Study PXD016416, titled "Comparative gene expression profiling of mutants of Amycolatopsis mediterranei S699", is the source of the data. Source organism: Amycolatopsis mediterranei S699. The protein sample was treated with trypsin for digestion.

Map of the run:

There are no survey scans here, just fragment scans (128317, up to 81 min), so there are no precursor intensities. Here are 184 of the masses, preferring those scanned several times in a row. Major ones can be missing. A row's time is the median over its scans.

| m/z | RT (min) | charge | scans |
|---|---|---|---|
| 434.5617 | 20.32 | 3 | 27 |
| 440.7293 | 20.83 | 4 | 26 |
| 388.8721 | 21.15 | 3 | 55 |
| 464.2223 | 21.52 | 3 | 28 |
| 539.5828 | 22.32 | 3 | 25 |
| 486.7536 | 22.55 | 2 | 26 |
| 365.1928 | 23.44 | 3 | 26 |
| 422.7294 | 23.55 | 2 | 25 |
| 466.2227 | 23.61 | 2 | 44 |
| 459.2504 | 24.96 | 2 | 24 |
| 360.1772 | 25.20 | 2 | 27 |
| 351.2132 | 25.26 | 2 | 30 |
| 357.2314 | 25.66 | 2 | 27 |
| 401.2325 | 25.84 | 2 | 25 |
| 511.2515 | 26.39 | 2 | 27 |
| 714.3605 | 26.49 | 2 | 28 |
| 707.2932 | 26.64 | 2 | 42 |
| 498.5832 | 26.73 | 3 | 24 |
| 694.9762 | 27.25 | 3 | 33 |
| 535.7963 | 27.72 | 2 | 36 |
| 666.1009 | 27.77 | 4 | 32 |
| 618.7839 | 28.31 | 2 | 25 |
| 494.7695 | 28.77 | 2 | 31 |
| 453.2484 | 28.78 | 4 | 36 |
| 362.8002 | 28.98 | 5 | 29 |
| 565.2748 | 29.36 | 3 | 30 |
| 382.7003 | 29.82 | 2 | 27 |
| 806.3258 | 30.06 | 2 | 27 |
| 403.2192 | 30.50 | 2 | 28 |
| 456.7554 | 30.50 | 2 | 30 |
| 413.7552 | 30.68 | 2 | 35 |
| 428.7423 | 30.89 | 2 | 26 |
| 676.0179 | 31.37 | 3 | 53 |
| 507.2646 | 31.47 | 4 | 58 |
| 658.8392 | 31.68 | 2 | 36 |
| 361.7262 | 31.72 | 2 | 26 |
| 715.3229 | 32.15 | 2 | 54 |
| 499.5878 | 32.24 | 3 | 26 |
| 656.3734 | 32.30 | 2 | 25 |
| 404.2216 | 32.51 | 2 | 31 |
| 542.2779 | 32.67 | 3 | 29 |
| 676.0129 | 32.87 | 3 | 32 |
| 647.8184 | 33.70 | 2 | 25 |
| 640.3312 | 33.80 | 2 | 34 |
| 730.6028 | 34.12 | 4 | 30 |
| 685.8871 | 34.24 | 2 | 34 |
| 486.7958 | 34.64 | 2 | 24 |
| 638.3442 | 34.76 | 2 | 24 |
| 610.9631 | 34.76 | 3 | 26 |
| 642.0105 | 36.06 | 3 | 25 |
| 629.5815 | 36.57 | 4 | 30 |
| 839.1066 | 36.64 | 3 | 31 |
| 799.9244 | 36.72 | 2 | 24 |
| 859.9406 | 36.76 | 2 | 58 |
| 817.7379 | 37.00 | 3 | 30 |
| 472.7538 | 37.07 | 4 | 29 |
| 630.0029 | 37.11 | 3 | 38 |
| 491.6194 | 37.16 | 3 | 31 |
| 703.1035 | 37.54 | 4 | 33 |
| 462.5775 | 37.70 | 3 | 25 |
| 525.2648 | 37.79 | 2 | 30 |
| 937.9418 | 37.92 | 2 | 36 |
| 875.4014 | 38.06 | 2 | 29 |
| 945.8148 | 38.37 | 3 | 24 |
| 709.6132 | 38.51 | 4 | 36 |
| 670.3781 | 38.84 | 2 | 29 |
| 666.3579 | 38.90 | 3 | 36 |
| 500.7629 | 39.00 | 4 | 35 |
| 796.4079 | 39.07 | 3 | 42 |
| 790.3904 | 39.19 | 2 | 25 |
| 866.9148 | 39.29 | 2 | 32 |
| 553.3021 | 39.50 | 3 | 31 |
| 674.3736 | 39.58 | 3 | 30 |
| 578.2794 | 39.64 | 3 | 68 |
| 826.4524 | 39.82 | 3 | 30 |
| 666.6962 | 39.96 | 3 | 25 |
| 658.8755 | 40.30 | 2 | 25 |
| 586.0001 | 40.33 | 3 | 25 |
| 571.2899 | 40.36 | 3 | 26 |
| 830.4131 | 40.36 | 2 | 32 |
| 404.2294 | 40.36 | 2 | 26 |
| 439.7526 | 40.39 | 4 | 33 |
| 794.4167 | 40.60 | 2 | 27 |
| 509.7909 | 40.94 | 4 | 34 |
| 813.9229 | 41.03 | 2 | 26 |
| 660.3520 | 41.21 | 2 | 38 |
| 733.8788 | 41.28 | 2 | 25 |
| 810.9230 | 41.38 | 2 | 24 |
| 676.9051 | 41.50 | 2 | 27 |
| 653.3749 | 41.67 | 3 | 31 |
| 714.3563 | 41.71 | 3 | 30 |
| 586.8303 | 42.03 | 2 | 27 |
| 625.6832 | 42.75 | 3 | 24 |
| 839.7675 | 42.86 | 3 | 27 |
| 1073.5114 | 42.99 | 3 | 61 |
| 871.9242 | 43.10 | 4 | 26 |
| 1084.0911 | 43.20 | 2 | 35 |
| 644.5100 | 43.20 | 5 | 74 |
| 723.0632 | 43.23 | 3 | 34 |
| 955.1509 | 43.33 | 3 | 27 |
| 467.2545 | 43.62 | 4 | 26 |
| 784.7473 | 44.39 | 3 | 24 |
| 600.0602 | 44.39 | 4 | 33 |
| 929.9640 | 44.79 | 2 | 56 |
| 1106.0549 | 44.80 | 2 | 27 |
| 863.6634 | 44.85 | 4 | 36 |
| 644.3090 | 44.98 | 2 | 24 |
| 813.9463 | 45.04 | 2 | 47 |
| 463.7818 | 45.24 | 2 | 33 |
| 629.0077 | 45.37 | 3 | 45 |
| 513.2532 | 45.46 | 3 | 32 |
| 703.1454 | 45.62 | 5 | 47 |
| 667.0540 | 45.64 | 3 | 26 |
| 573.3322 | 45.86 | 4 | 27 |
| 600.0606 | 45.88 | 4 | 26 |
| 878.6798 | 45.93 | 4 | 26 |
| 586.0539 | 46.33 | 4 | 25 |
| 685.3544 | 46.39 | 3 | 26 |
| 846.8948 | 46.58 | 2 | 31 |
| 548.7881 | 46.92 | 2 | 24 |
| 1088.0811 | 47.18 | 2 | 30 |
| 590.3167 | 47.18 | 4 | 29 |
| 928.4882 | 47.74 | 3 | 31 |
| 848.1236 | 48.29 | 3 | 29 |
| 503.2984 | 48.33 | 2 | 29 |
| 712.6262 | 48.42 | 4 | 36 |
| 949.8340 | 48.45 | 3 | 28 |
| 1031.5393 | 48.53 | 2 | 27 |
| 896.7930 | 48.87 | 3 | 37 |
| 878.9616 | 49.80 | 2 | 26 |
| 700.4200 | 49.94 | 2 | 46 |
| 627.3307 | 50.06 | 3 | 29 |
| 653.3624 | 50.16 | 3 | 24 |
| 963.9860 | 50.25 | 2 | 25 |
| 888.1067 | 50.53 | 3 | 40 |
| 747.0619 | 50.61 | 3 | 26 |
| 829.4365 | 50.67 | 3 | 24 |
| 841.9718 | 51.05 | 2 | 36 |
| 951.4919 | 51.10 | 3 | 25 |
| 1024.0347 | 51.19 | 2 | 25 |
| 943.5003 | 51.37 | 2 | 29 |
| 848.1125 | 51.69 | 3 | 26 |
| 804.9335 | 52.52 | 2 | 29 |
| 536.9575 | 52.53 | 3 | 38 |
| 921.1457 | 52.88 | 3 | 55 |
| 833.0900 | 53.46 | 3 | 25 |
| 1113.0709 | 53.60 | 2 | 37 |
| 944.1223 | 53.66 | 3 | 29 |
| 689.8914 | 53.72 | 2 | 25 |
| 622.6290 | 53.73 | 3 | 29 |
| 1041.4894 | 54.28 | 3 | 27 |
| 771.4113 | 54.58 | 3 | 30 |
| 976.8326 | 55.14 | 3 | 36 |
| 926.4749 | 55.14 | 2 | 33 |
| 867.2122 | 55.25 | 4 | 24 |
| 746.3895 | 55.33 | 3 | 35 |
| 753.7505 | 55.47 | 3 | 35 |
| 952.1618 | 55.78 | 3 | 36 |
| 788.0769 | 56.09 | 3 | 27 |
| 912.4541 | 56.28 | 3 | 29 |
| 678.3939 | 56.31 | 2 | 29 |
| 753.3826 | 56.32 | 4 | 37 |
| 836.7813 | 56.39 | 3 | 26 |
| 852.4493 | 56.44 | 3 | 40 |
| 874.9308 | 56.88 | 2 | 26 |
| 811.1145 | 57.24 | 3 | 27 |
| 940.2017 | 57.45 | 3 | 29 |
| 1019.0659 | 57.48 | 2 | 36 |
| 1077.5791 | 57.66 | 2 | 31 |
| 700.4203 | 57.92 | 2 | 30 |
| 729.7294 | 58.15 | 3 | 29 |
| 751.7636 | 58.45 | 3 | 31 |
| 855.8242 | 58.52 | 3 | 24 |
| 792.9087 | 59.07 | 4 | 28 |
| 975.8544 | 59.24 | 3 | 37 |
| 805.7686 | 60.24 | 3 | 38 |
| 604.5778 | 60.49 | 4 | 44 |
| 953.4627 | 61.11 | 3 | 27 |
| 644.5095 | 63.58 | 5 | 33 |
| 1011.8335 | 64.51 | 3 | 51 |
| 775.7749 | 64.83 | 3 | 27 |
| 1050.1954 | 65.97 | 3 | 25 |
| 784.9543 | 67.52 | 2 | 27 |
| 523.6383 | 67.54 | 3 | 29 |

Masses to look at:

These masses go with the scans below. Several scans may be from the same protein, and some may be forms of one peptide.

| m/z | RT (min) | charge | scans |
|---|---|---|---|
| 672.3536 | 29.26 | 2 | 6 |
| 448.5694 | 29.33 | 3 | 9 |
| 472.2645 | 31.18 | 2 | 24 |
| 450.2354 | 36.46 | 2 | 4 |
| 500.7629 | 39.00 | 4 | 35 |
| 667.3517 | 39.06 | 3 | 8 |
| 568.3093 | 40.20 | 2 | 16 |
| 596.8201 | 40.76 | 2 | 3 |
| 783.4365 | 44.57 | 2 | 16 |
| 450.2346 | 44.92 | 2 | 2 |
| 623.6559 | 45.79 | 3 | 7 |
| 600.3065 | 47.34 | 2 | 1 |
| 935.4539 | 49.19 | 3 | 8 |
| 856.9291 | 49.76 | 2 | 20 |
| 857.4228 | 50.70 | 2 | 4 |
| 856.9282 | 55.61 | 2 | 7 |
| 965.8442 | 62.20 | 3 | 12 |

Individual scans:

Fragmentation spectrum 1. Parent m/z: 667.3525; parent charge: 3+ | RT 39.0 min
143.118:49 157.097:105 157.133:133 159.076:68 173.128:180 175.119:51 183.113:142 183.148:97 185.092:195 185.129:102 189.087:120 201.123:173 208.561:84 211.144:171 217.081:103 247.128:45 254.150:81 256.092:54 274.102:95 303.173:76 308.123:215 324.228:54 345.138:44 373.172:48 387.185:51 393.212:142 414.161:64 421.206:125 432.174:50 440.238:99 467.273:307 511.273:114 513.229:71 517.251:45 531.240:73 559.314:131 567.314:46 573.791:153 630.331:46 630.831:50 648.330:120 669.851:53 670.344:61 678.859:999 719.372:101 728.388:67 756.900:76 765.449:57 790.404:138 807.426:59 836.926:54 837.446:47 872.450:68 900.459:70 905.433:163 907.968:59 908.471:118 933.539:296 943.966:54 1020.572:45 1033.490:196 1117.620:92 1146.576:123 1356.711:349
Candidate sequences: {"ISADTGVPLLQDAAHAHGAR": "probable, 90%"}
What each peak is:
157.097 → internal GV
159.076 → internal SA
173.128 → a(2)
175.119 → y(1)
183.113 → b(2)-H2O
183.148 → internal PL-CO
189.087 → internal DT-CO
201.123 → b(2)
211.144 → internal PL
217.081 → internal DT
254.150 → b(3)-H2O
256.092 → internal SAD-H2O
274.102 → internal SAD
303.173 → y(3)
324.228 → internal PLL
345.138 → internal ADTG
373.172 → internal DTGV
387.185 → b(4)
440.238 → y(4)
511.273 → y(5)
517.251 → y(10)++
567.314 → internal PLLQD
573.791 → y(11)++
630.331 → y(12)++
630.831 → y(12)++ iso1
648.330 → y(6)
669.851 → y(13)-H2O++
670.344 → y(13)-NH3++
678.859 → y(13)++
719.372 → y(7)
728.388 → y(14)++
756.900 → y(15)++
790.404 → y(8)
807.426 → y(16)++
900.459 → y(18)++
905.433 → y(9)
943.966 → y(19)++
1033.490 → y(10)
1146.576 → y(11)
1356.711 → y(13)

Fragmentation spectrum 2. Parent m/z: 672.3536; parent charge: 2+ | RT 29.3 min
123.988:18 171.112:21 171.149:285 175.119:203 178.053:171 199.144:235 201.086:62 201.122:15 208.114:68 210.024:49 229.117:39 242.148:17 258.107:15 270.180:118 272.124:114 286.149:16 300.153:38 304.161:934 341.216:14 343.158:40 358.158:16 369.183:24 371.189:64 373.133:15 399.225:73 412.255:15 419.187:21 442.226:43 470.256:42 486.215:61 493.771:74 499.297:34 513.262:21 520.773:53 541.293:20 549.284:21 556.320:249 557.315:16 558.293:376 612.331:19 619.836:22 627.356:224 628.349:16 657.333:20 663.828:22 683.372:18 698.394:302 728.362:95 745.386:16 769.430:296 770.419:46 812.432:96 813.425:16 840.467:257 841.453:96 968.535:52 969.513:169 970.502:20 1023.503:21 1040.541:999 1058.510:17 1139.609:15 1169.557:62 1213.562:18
Candidate sequences: {"LDEQIAVRDER": "probable, 90%"}
What each peak is:
171.112 → internal AV
175.119 → y(1)
201.122 → a(2)
229.117 → b(2)
242.148 → internal QI
258.107 → internal EQ
286.149 → y(2)-H2O
304.161 → y(2)
358.158 → b(3)
371.189 → internal EQI
373.133 → internal DEQ
412.255 → internal QIAV
419.187 → y(3)
442.226 → internal EQIA
486.215 → b(4)
493.771 → y(8)++
520.773 → b(9)++
549.284 → y(9)-H2O++
558.293 → y(9)++
657.333 → y(5)-NH3
663.828 → p-NH3++
728.362 → y(6)-NH3
745.386 → y(6)
840.467 → y(7)-H2O
841.453 → y(7)-NH3
968.535 → y(8)-H2O
969.513 → y(8)-NH3
1023.503 → b(9)-NH3
1040.541 → b(9)
1169.557 → b(10)
1213.562 → y(10)-NH3

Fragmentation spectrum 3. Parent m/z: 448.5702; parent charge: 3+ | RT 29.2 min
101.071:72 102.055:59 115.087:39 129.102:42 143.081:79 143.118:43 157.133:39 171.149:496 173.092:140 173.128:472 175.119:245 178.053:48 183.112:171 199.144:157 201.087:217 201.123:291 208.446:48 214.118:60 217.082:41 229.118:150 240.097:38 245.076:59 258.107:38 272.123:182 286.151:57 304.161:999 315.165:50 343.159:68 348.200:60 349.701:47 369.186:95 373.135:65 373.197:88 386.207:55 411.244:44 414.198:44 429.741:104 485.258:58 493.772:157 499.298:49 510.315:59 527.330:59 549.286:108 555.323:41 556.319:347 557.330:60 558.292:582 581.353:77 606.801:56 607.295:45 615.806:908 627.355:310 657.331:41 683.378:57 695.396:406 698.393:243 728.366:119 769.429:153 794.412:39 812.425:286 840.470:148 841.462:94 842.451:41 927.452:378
The same neutral mass as scan 2, in a different charge state and at about the same time. Recurring here: scan 2's b(2), y(1), y(2), y(8)++ and y(9)++.
Candidate sequences: {"LDEQIAVRDER": "secure, 99%"}
What each peak is:
101.071 → Q immonium
102.055 → E immonium
175.119 → y(1)
201.123 → a(2)
217.082 → internal DE-CO
229.118 → b(2)
240.097 → internal EQ-H2O
245.076 → internal DE
258.107 → internal EQ
286.151 → y(2)-H2O
304.161 → y(2)
373.135 → internal DEQ
373.197 → y(6)++
429.741 → y(7)++
485.258 → y(8)-NH3++
493.772 → y(8)++
549.286 → y(9)-H2O++
558.292 → y(9)++
606.801 → y(10)-H2O++
607.295 → y(10)-NH3++
615.806 → y(10)++
657.331 → y(5)-NH3
728.366 → y(6)-NH3
840.470 → y(7)-H2O

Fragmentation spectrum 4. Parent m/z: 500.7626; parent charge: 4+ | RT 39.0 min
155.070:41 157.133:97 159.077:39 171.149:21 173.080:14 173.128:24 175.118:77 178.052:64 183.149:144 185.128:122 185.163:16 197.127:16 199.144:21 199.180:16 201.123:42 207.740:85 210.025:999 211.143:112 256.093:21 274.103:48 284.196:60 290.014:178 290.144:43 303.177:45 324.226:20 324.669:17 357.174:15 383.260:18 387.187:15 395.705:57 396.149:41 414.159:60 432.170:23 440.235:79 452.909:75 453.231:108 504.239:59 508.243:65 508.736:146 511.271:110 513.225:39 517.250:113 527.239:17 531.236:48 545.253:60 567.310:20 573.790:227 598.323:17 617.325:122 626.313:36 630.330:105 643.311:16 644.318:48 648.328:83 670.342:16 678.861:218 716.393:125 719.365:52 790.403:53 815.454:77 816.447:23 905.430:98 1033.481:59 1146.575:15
Same neutral mass as scan 1, at another charge and at about the same time. Recurring here: scan 1's y(8), y(9), y(10), y(10)++, y(11), y(11)++, y(12)++ and y(13)++.
Candidate sequences: {"ISADTGVPLLQDAAHAHGAR": "secure, 99%"}
What each peak is:
173.128 → a(2)
175.118 → y(1)
201.123 → b(2)
256.093 → internal SAD-H2O
274.103 → internal SAD
303.177 → y(3)
324.226 → internal PLL
324.669 → y(6)++
357.174 → internal LQD
387.187 → b(4)
395.705 → y(8)++
440.235 → y(4)
452.909 → y(13)+++
508.243 → y(10)-H2O++
508.736 → y(10)-NH3++
511.271 → y(5)
517.250 → y(10)++
527.239 → b(6)-H2O
545.253 → b(6)
567.310 → internal PLLQD
573.790 → y(11)++
626.313 → b(7)-H2O
630.330 → y(12)++
644.318 → b(7)
648.328 → y(6)
670.342 → y(13)-NH3++
678.861 → y(13)++
719.365 → y(7)
790.403 → y(8)
905.430 → y(9)
1033.481 → y(10)
1146.575 → y(11)

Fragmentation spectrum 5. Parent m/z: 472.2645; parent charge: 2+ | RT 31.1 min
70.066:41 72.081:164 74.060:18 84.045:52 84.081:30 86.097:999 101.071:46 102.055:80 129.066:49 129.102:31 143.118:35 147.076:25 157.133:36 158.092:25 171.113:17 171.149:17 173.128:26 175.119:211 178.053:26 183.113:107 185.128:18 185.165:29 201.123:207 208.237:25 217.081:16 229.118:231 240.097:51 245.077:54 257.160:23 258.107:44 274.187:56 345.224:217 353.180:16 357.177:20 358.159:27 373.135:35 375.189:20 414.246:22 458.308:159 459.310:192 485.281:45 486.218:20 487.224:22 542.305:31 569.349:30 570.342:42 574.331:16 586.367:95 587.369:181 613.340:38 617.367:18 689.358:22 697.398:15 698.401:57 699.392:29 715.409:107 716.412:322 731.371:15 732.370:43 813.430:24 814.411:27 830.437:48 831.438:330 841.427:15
Compared with scan 2, this peptide measures about 400.18 Da lighter. Recurring here: that scan's b(2), b(3), b(4) and y(1).
Candidate sequences: {"LDEQIAVR": "secure, 99%"}
What each peak is:
72.081 → V immonium
84.045 → E-H2O immonium
86.097 → L/I immonium
101.071 → Q immonium
102.055 → E immonium
143.118 → internal AV-CO
157.133 → internal IA-CO
158.092 → y(1)-NH3
171.113 → internal AV
175.119 → y(1)
185.128 → internal IA
201.123 → a(2)
217.081 → internal DE-CO
229.118 → b(2)
240.097 → internal EQ-H2O
245.077 → internal DE
257.160 → y(2)-NH3
258.107 → internal EQ
274.187 → y(2)
345.224 → y(3)
358.159 → b(3)
373.135 → internal DEQ
458.308 → y(4)
486.218 → b(4)
586.367 → y(5)
697.398 → y(6)-H2O
715.409 → y(6)
830.437 → y(7)

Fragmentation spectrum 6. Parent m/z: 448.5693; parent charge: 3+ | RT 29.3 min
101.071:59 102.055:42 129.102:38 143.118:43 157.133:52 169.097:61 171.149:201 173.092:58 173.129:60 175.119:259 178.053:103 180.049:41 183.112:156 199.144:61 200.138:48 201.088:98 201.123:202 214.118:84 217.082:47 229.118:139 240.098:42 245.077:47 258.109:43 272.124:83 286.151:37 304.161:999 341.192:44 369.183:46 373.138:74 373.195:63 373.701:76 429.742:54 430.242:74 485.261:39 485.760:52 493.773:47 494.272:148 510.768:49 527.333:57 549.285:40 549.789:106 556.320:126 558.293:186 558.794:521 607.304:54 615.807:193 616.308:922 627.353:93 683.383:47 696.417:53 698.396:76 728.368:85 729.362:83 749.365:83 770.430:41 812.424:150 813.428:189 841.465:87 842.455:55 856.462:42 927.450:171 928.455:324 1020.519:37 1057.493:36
Same precursor as scan 3 and at about the same time. Shared peaks include scan 3's b(2), y(1), y(2), y(7)++, y(8)++, y(9)++ and y(10)++.
Candidate sequences: {"LDEQIAVRDER": "secure, 99%"}
What each peak is:
101.071 → Q immonium
102.055 → E immonium
175.119 → y(1)
201.123 → a(2)
229.118 → b(2)
286.151 → y(2)-H2O
304.161 → y(2)
373.138 → internal DEQ
429.742 → y(7)++
485.261 → y(8)-NH3++
493.773 → y(8)++
549.285 → y(9)-H2O++
558.293 → y(9)++
615.807 → y(10)++
728.368 → y(6)-NH3

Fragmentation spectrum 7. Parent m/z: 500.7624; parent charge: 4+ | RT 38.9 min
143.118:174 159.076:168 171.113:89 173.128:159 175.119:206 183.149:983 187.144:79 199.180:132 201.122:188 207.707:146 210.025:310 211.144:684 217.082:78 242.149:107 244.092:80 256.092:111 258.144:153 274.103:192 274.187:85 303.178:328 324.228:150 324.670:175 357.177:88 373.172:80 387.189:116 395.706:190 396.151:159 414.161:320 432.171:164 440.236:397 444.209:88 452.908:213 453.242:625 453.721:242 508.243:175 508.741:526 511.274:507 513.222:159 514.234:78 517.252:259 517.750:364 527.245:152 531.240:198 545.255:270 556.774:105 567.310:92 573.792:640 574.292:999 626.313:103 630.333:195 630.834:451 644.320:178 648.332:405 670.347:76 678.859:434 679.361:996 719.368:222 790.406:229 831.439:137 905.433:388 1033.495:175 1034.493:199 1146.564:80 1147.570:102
Same precursor as scan 4 and at about the same time. The peaks in common include that scan's y(8)++, y(9), y(10), y(10)++, y(11)++, y(12)++, y(13)++ and y(13)+++.
Candidate sequences: {"ISADTGVPLLQDAAHAHGAR": "secure, 99%"}
What each peak is:
159.076 → internal SA
173.128 → a(2)
175.119 → y(1)
183.149 → internal PL-CO
201.122 → b(2)
211.144 → internal PL
217.082 → internal DT
242.149 → internal LQ
244.092 → internal QD
256.092 → internal SAD-H2O
258.144 → internal TGV
274.103 → internal SAD
303.178 → y(3)
324.228 → internal PLL
324.670 → y(6)++
357.177 → internal LQD
373.172 → internal DTGV
387.189 → b(4)
395.706 → y(8)++
440.236 → y(4)
452.908 → y(13)+++
508.243 → y(10)-H2O++
508.741 → y(10)-NH3++
511.274 → y(5)
517.252 → y(10)++
527.245 → b(6)-H2O
545.255 → b(6)
567.310 → internal PLLQD
573.792 → y(11)++
626.313 → b(7)-H2O
630.333 → y(12)++
644.320 → b(7)
648.332 → y(6)
670.347 → y(13)-NH3++
678.859 → y(13)++
719.368 → y(7)
790.406 → y(8)
905.433 → y(9)
1033.495 → y(10)
1034.493 → y(10) iso1

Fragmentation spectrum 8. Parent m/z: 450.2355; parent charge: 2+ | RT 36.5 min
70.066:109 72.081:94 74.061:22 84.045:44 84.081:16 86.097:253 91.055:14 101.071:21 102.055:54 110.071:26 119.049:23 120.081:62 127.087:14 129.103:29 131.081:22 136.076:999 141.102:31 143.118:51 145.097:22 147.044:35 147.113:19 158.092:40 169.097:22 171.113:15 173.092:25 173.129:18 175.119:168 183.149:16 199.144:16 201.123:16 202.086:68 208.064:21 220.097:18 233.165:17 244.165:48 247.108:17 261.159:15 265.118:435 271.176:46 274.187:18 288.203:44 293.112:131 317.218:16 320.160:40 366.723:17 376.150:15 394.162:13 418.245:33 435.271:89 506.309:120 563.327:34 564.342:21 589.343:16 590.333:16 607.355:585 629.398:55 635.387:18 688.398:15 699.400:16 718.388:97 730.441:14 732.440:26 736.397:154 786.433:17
Candidate sequences: {"YETAFLR": "secure, 99%"}
What each peak is:
74.061 → T immonium
84.045 → E-H2O immonium
86.097 → L/I immonium
102.055 → E immonium
120.081 → F immonium
136.076 → Y immonium
145.097 → internal TA-CO
158.092 → y(1)-NH3
173.092 → internal TA
175.119 → y(1)
233.165 → internal FL-CO
261.159 → internal FL
265.118 → a(2)
271.176 → y(2)-NH3
288.203 → y(2)
293.112 → b(2)
320.160 → internal TAF
376.150 → b(3)-H2O
394.162 → b(3)
418.245 → y(3)-NH3
435.271 → y(3)
506.309 → y(4)
589.343 → y(5)-H2O
590.333 → y(5)-NH3
607.355 → y(5)
718.388 → y(6)-H2O
736.397 → y(6)

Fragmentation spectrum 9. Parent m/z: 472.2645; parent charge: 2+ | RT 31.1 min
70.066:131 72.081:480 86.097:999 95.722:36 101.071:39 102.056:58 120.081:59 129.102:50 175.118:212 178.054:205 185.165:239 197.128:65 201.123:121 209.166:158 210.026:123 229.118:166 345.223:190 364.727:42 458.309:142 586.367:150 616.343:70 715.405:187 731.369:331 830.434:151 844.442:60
The same precursor as scan 5 and at about the same time. The peaks in common include scan 5's b(2), y(1), y(3), y(4), y(5), y(6) and y(7).
Candidate sequences: {"LDEQIAVR": "secure, 99%"}
What each peak is:
72.081 → V immonium
86.097 → L/I immonium
101.071 → Q immonium
102.056 → E immonium
175.118 → y(1)
201.123 → a(2)
229.118 → b(2)
345.223 → y(3)
458.309 → y(4)
586.367 → y(5)
715.405 → y(6)
830.434 → y(7)

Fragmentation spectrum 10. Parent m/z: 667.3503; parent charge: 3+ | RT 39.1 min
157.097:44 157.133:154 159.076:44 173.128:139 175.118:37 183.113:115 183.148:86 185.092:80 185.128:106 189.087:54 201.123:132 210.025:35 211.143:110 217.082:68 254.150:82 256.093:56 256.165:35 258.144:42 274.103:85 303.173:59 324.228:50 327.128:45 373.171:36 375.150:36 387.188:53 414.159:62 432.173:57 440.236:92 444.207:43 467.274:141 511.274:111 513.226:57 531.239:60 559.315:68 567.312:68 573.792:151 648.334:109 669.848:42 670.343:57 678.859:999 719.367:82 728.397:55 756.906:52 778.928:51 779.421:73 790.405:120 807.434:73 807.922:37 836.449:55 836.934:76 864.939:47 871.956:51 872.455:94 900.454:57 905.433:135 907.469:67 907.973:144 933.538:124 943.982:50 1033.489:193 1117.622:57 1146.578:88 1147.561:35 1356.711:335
The same precursor as scan 1 and at about the same time. Shared peaks include scan 1's y(11)++, y(13), y(13)++, y(14)++, y(15)++, y(16)++, y(18)++ and y(19)++.
Candidate sequences: {"ISADTGVPLLQDAAHAHGAR": "secure, 99%"}
What each peak is:
157.097 → internal GV
159.076 → internal SA
173.128 → a(2)
175.118 → y(1)
183.113 → b(2)-H2O
183.148 → internal PL-CO
189.087 → internal DT-CO
201.123 → b(2)
211.143 → internal PL
217.082 → internal DT
254.150 → b(3)-H2O
256.093 → internal SAD-H2O
258.144 → internal TGV
274.103 → internal SAD
303.173 → y(3)
324.228 → internal PLL
373.171 → internal DTGV
375.150 → internal SADT
387.188 → b(4)
440.236 → y(4)
511.274 → y(5)
567.312 → internal PLLQD
573.792 → y(11)++
648.334 → y(6)
669.848 → y(13)-H2O++
670.343 → y(13)-NH3++
678.859 → y(13)++
719.367 → y(7)
728.397 → y(14)++
756.906 → y(15)++
790.405 → y(8)
807.434 → y(16)++
836.449 → b(9)-H2O
864.939 → y(17)++
900.454 → y(18)++
905.433 → y(9)
943.982 → y(19)++
1033.489 → y(10)
1146.578 → y(11)
1356.711 → y(13)

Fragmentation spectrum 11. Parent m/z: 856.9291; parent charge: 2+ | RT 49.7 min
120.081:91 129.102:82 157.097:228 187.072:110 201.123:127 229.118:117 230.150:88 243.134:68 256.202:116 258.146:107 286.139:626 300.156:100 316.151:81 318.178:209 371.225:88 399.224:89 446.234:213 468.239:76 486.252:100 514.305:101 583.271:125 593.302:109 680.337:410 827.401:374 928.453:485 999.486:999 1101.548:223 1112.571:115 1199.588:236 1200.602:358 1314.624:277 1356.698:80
Candidate sequences: {"VGELDSIATFSFQNGK": "secure, 99%"}
What each peak is:
120.081 → F immonium
129.102 → a(2)
157.097 → b(2)
187.072 → internal GE
201.123 → internal SI
229.118 → internal LD
243.134 → internal EL
258.146 → a(3)
286.139 → b(3)
300.156 → internal GEL
316.151 → internal LDS
318.178 → y(3)
371.225 → a(4)
399.224 → b(4)
446.234 → y(4)
583.271 → b(6)-H2O
593.302 → y(5)
680.337 → y(6)
827.401 → y(7)
928.453 → y(8)
999.486 → y(9)
1112.571 → y(10)
1199.588 → y(11)
1314.624 → y(12)

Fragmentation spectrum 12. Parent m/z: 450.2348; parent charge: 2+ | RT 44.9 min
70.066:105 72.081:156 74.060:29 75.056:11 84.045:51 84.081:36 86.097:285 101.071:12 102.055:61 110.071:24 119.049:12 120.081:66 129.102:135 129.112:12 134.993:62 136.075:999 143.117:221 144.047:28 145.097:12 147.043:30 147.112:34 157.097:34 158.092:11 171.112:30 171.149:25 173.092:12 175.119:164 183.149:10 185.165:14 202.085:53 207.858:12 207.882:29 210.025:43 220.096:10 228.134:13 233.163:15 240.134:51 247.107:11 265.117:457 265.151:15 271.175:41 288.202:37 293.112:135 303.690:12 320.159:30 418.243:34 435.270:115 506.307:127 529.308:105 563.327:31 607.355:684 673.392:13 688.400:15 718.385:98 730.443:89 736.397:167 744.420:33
The same precursor as scan 8, but 8 min later. Shared peaks include that scan's b(2), y(1), y(2), y(3), y(4), y(5) and y(6).
Candidate sequences: {"YETAFLR": "secure, 99%"}
What each peak is:
74.060 → T immonium
84.045 → E-H2O immonium
86.097 → L/I immonium
102.055 → E immonium
120.081 → F immonium
129.112 → R immonium
136.075 → Y immonium
145.097 → internal TA-CO
158.092 → y(1)-NH3
173.092 → internal TA
175.119 → y(1)
265.117 → a(2)
271.175 → y(2)-NH3
288.202 → y(2)
293.112 → b(2)
320.159 → internal TAF
418.243 → y(3)-NH3
435.270 → y(3)
506.307 → y(4)
607.355 → y(5)
718.385 → y(6)-H2O
736.397 → y(6)

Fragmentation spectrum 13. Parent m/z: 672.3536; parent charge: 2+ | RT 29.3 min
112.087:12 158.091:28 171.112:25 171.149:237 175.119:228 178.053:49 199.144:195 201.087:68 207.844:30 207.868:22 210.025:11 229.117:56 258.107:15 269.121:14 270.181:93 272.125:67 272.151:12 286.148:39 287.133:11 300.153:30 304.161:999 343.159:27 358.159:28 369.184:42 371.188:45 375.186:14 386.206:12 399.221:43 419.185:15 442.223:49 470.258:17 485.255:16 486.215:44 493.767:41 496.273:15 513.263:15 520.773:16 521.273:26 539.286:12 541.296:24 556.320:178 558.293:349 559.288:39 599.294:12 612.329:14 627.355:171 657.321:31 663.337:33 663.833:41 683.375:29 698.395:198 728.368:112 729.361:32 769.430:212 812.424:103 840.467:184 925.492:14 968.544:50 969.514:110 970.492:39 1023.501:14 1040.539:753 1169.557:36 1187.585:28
The same precursor as scan 2 and at about the same time. The peaks in common include that scan's b(9), b(9)++, b(10), y(1), y(2), y(3), y(8)++ and y(9)++.
Candidate sequences: {"LDEQIAVRDER": "probable, 90%"}
What each peak is:
112.087 → R-NH3 immonium
158.091 → y(1)-NH3
171.112 → internal AV
175.119 → y(1)
229.117 → b(2)
258.107 → internal EQ
286.148 → y(2)-H2O
287.133 → y(2)-NH3
304.161 → y(2)
358.159 → b(3)
371.188 → internal EQI
419.185 → y(3)
485.255 → y(8)-NH3++
486.215 → b(4)
493.767 → y(8)++
520.773 → b(9)++
558.293 → y(9)++
599.294 → b(5)
657.321 → y(5)-NH3
663.337 → p-H2O++
663.833 → p-NH3++
728.368 → y(6)-NH3
840.467 → y(7)-H2O
925.492 → b(8)
968.544 → y(8)-H2O
969.514 → y(8)-NH3
1023.501 → b(9)-NH3
1040.539 → b(9)
1169.557 → b(10)

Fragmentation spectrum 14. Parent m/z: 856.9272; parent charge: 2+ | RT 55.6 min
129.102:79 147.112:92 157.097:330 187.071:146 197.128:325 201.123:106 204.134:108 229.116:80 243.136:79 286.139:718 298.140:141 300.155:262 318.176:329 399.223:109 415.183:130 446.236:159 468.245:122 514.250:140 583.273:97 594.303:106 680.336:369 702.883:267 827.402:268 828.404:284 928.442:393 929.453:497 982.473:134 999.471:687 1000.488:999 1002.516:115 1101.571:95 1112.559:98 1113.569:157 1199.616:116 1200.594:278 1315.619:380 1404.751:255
Same precursor as scan 11, but 6 min later. Shared peaks include that scan's b(3), b(4), y(3), y(4), y(6), y(7), y(8) and y(10).
Candidate sequences: {"VGELDSIATFSFQNGK": "secure, 99%"}
What each peak is:
129.102 → a(2)
147.112 → y(1)
157.097 → b(2)
187.071 → internal GE
201.123 → internal SI
204.134 → y(2)
229.116 → internal LD
286.139 → b(3)
300.155 → internal GEL
318.176 → y(3)
399.223 → b(4)
415.183 → internal GELD
446.236 → y(4)
514.250 → b(5)
583.273 → b(6)-H2O
680.336 → y(6)
827.402 → y(7)
828.404 → y(7) iso1
928.442 → y(8)
1112.559 → y(10)
1199.616 → y(11)

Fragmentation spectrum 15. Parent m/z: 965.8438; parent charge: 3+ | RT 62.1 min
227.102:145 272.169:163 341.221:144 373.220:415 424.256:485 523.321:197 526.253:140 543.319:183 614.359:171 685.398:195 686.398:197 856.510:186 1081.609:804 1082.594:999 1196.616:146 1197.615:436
Candidate sequences: {"LGAVTVPVDVDAATYNLDPEAVAAAVTPR": "probable, 90%"}
What each peak is:
227.102 → internal PE
272.169 → y(2)
341.221 → b(4)
373.220 → y(3)
424.256 → b(5)-H2O
523.321 → b(6)-H2O
526.253 → internal PVDVD
543.319 → y(5)
614.359 → y(6)
685.398 → y(7)
1081.609 → y(11)
1196.616 → y(12)

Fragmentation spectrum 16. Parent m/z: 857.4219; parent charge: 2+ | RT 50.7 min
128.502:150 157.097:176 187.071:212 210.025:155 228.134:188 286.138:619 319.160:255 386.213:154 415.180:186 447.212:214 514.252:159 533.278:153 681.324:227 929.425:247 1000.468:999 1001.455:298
Against scan 11, this peptide measures about 0.99 Da heavier. Recurring here: scan 11's b(2) and b(3). Shifted by that mass: scan 11's y(3) to 319.160, y(4) to 447.212, y(6) to 681.324, y(8) to 929.425, y(9) to 1000.468.
Candidate sequences: {"VGELDSIATFSFQN[+0.9840]GK": "probable, 90%"}
What each peak is:
157.097 → b(2)
187.071 → internal GE
286.138 → b(3)
319.160 → y(3)
415.180 → internal GELD
447.212 → y(4)
514.252 → b(5)
681.324 → y(6)
929.425 → y(8)
1000.468 → y(9)

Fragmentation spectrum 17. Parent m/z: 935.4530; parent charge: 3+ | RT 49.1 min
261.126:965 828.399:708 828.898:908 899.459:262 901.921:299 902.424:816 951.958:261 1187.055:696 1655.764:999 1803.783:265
Candidate sequences: {"LM[+15.9949]TAGEGGAVVFPDGETEKYETAFLR": "uncertain, 60%", "anything else": "uncertain, 40%"}
What each peak is:
261.126 → b(2)
828.399 → y(14)++
828.898 → y(14)++ iso1
899.459 → y(7)
901.921 → y(15)++
1655.764 → y(14)

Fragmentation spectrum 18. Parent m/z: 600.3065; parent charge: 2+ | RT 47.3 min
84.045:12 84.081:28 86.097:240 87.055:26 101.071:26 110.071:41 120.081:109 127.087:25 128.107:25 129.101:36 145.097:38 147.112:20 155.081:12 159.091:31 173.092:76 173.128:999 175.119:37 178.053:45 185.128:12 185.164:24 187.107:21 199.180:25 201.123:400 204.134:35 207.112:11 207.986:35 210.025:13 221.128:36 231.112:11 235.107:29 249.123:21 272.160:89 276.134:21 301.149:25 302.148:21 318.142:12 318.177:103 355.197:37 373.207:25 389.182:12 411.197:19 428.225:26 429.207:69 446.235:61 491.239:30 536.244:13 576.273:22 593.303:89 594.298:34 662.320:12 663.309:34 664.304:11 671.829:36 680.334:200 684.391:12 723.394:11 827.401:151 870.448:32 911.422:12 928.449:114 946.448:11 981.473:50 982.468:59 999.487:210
Relative to scan 14, the neutral mass is about 513.24 Da lighter. Recurring here: scan 14's y(1), y(2), y(3), y(4), y(6), y(7) and y(8).
Candidate sequences: {"SIATFSFQNGK": "secure, 99%"}
What each peak is:
84.045 → Q-NH3 immonium
84.081 → K-NH3 immonium
86.097 → L/I immonium
87.055 → N immonium
101.071 → Q immonium
120.081 → F immonium
129.101 → y(1)-H2O
145.097 → internal AT-CO
147.112 → y(1)
155.081 → internal AT-H2O
173.092 → internal AT
173.128 → a(2)
185.128 → internal IA
187.107 → y(2)-NH3
201.123 → b(2)
204.134 → y(2)
207.112 → internal FS-CO
221.128 → internal TF-CO
231.112 → internal TF-H2O
235.107 → internal FS
249.123 → internal TF
272.160 → b(3)
276.134 → internal FQ
301.149 → y(3)-NH3
318.177 → y(3)
355.197 → b(4)-H2O
373.207 → b(4)
428.225 → y(4)-H2O
429.207 → y(4)-NH3
446.235 → y(4)
491.239 → y(9)-H2O++
576.273 → y(5)-NH3
593.303 → y(5)
662.320 → y(6)-H2O
663.309 → y(6)-NH3
680.334 → y(6)
827.401 → y(7)
911.422 → y(8)-NH3
928.449 → y(8)
981.473 → y(9)-H2O
982.468 → y(9)-NH3
999.487 → y(9)

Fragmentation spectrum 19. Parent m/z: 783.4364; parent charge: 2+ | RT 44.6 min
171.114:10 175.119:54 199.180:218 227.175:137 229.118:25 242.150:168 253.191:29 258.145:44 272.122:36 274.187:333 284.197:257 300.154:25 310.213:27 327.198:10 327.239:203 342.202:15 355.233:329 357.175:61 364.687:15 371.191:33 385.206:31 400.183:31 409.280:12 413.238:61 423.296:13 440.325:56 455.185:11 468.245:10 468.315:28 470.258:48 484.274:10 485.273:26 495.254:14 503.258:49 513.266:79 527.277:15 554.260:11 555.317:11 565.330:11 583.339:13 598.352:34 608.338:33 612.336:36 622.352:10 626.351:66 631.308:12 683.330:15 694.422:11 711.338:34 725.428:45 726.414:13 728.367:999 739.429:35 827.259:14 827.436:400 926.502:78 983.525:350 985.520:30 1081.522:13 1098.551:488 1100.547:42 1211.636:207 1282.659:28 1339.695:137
Candidate sequences: {"LLGAIDGVVPQGGDVR": "secure, 99%"}
What each peak is:
171.114 → internal LG
175.119 → y(1)
199.180 → a(2)
227.175 → b(2)
229.118 → internal ID
242.150 → internal LGA
272.122 → internal DGV
274.187 → y(2)
284.197 → b(3)
300.154 → internal AID
327.239 → a(4)
355.233 → b(4)
357.175 → internal GAID
371.191 → internal DGVV
385.206 → internal IDGV
440.325 → a(5)
455.185 → internal PQGGD
468.315 → b(5)
503.258 → y(5)
554.260 → internal PQGGDV
565.330 → b(6)-H2O
583.339 → b(6)
622.352 → b(7)-H2O
711.338 → y(7)-NH3
728.367 → y(7)
739.429 → b(8)
827.436 → y(8)
926.502 → y(9)
983.525 → y(10)
1081.522 → y(11)-NH3
1098.551 → y(11)
1211.636 → y(12)
1339.695 → y(14)

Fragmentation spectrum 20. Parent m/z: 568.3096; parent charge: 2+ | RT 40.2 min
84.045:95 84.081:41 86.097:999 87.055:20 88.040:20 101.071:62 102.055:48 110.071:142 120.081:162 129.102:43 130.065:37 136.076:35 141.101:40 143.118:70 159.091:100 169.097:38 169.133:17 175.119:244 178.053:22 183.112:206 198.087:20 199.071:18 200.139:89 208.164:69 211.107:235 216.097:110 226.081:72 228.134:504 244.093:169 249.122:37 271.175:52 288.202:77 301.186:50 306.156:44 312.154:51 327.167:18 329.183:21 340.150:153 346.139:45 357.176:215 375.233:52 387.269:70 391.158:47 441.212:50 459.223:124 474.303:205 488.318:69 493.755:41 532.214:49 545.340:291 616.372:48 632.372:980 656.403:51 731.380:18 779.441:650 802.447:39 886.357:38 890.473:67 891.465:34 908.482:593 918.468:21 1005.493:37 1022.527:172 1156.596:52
Candidate sequences: {"LNEFSASVLR": "secure, 99%"}
What each peak is:
84.045 → E-H2O immonium
86.097 → L/I immonium
87.055 → N immonium
102.055 → E immonium
120.081 → F immonium
175.119 → y(1)
200.139 → a(2)
211.107 → b(2)-NH3
216.097 → internal NE-CO
226.081 → internal NE-H2O
228.134 → b(2)
244.093 → internal NE
271.175 → y(2)-NH3
288.202 → y(2)
329.183 → a(3)
340.150 → b(3)-NH3
357.176 → b(3)
387.269 → y(3)
391.158 → internal NEF
474.303 → y(4)
545.340 → y(5)
632.372 → y(6)
779.441 → y(7)
890.473 → y(8)-H2O
908.482 → y(8)
1005.493 → y(9)-NH3
1022.527 → y(9)

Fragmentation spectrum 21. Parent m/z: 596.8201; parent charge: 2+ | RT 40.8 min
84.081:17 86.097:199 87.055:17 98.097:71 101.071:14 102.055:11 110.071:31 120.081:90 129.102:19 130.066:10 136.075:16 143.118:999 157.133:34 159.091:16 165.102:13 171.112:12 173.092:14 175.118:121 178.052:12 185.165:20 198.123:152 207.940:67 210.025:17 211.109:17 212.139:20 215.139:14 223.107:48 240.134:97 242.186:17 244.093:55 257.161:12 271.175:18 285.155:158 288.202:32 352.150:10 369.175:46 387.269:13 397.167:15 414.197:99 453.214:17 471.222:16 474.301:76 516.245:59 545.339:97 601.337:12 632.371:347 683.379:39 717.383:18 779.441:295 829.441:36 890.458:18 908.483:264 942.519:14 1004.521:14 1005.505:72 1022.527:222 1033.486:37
Relative to scan 20, this peptide measures about 57.02 Da heavier. The peaks in common include scan 20's y(2), y(3), y(4), y(5), y(6), y(7), y(8) and y(9). Shifted by that mass: that scan's b(2) to 285.155, b(3) to 414.197.
Candidate sequences: {"[+57.0215]-LNEFSASVLR": "favoured, 80%", "anything else": "outside chance, 20%"}
What each peak is:
86.097 → L/I immonium
87.055 → N immonium
102.055 → E immonium
120.081 → F immonium
143.118 → a(1)
171.112 → b(1)
175.118 → y(1)
244.093 → internal NE
257.161 → a(2)
271.175 → y(2)-NH3
285.155 → b(2)
288.202 → y(2)
387.269 → y(3)
397.167 → b(3)-NH3
414.197 → b(3)
474.301 → y(4)
545.339 → y(5)
632.371 → y(6)
779.441 → y(7)
908.483 → y(8)
1004.521 → y(9)-H2O
1005.505 → y(9)-NH3
1022.527 → y(9)

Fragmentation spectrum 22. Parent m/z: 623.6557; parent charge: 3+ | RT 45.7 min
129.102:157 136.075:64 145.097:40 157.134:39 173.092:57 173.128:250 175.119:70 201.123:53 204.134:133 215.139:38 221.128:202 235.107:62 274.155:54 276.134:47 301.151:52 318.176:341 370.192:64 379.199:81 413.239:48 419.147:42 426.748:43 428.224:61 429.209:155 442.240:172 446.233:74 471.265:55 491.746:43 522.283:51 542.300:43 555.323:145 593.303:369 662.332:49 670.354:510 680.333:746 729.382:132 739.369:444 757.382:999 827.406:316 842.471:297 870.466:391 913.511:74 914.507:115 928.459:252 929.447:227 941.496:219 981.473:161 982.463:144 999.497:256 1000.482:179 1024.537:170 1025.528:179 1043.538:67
Against scan 11, the neutral mass is about 156.10 Da heavier. Shared peaks include that scan's y(3), y(4), y(5), y(6), y(7), y(8) and y(9). Moved by the same mass: scan 11's b(3) to 442.240 (b(4) here), b(4) to 555.323 (b(5) here).
Candidate sequences: {"RVGELDSIATFSFQNGK": "secure, 99%"}
What each peak is:
129.102 → y(1)-H2O
145.097 → internal AT-CO
173.092 → internal AT
173.128 → internal SI-CO
201.123 → internal SI
204.134 → y(2)
235.107 → internal FS
276.134 → internal FQ
301.151 → y(3)-NH3
318.176 → y(3)
370.192 → b(7)-H2O++
379.199 → b(7)++
428.224 → y(4)-H2O
429.209 → y(4)-NH3
442.240 → b(4)
446.233 → y(4)
471.265 → b(9)++
555.323 → b(5)
593.303 → y(5)
662.332 → y(6)-H2O
670.354 → b(6)
680.333 → y(6)
739.369 → b(7)-H2O
757.382 → b(7)
827.406 → y(7)
842.471 → a(8)
870.466 → b(8)
913.511 → a(9)
928.459 → y(8)
941.496 → b(9)
981.473 → y(9)-H2O
982.463 → y(9)-NH3
999.497 → y(9)
1024.537 → b(10)-H2O
1025.528 → b(10)-NH3

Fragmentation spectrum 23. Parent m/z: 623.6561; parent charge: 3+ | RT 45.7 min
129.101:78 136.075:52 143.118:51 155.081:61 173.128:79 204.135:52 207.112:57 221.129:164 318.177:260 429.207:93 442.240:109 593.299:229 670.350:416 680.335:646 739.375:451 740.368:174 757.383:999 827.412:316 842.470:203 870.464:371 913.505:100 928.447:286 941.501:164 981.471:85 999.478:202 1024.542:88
Same precursor as scan 22 and at about the same time. Shared peaks include that scan's b(9), y(2), y(3), y(5), y(6), y(7), y(8) and y(9).
Candidate sequences: {"RVGELDSIATFSFQNGK": "secure, 99%"}
What each peak is:
129.101 → y(1)-H2O
204.135 → y(2)
318.177 → y(3)
429.207 → y(4)-NH3
442.240 → b(4)
593.299 → y(5)
670.350 → b(6)
680.335 → y(6)
739.375 → b(7)-H2O
757.383 → b(7)
827.412 → y(7)
842.470 → a(8)
870.464 → b(8)
913.505 → a(9)
928.447 → y(8)
941.501 → b(9)
981.471 → y(9)-H2O
999.478 → y(9)
1024.542 → b(10)-H2O

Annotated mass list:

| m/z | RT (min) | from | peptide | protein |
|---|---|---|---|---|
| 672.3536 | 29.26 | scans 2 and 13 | LDEQIAVRDER | rifK |
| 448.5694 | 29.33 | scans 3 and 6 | LDEQIAVRDER | rifK |
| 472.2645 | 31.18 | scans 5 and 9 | LDEQIAVR | rifK |
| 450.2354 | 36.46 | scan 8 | YETAFLR | rifK |
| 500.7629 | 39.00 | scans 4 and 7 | ISADTGVPLLQDAAHAHGAR | rifK |
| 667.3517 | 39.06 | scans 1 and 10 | ISADTGVPLLQDAAHAHGAR | rifK |
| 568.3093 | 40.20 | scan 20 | LNEFSASVLR | rifK |
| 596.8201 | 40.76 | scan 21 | [+57.0215]-LNEFSASVLR (uncertain) | rifK, if the peptide is right |
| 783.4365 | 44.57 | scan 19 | LLGAIDGVVPQGGDVR | rifK |
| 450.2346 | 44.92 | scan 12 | YETAFLR | rifK |
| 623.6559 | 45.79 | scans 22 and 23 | RVGELDSIATFSFQNGK | rifK |
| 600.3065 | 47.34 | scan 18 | SIATFSFQNGK | rifK |
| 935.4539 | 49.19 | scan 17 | LM[+15.9949]TAGEGGAVVFPDGETEKYETAFLR (uncertain) | rifK, if the peptide is right |
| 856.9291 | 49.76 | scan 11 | VGELDSIATFSFQNGK | rifK |
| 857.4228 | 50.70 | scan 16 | VGELDSIATFSFQN[+0.9840]GK | rifK |
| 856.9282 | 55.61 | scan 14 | VGELDSIATFSFQNGK | rifK |
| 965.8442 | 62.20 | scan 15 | LGAVTVPVDVDAATYNLDPEAVAAAVTPR | rifK |

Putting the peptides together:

- Scans 1, 2, 3, 4, 5, 6, 7, 8, 9, 10, 11, 12, 13, 14, 15, 16, 18, 19, 20, 22 and 23: 10 peptides of 3-amino-5-hydroxybenzoate synthase (rifK, O52552). These scans cover residues 98-126, 148-167, 172-188, 208-214, 237-246, 252-262 and 269-284 of its 388 residues. Scans 17 and 21 may belong here too.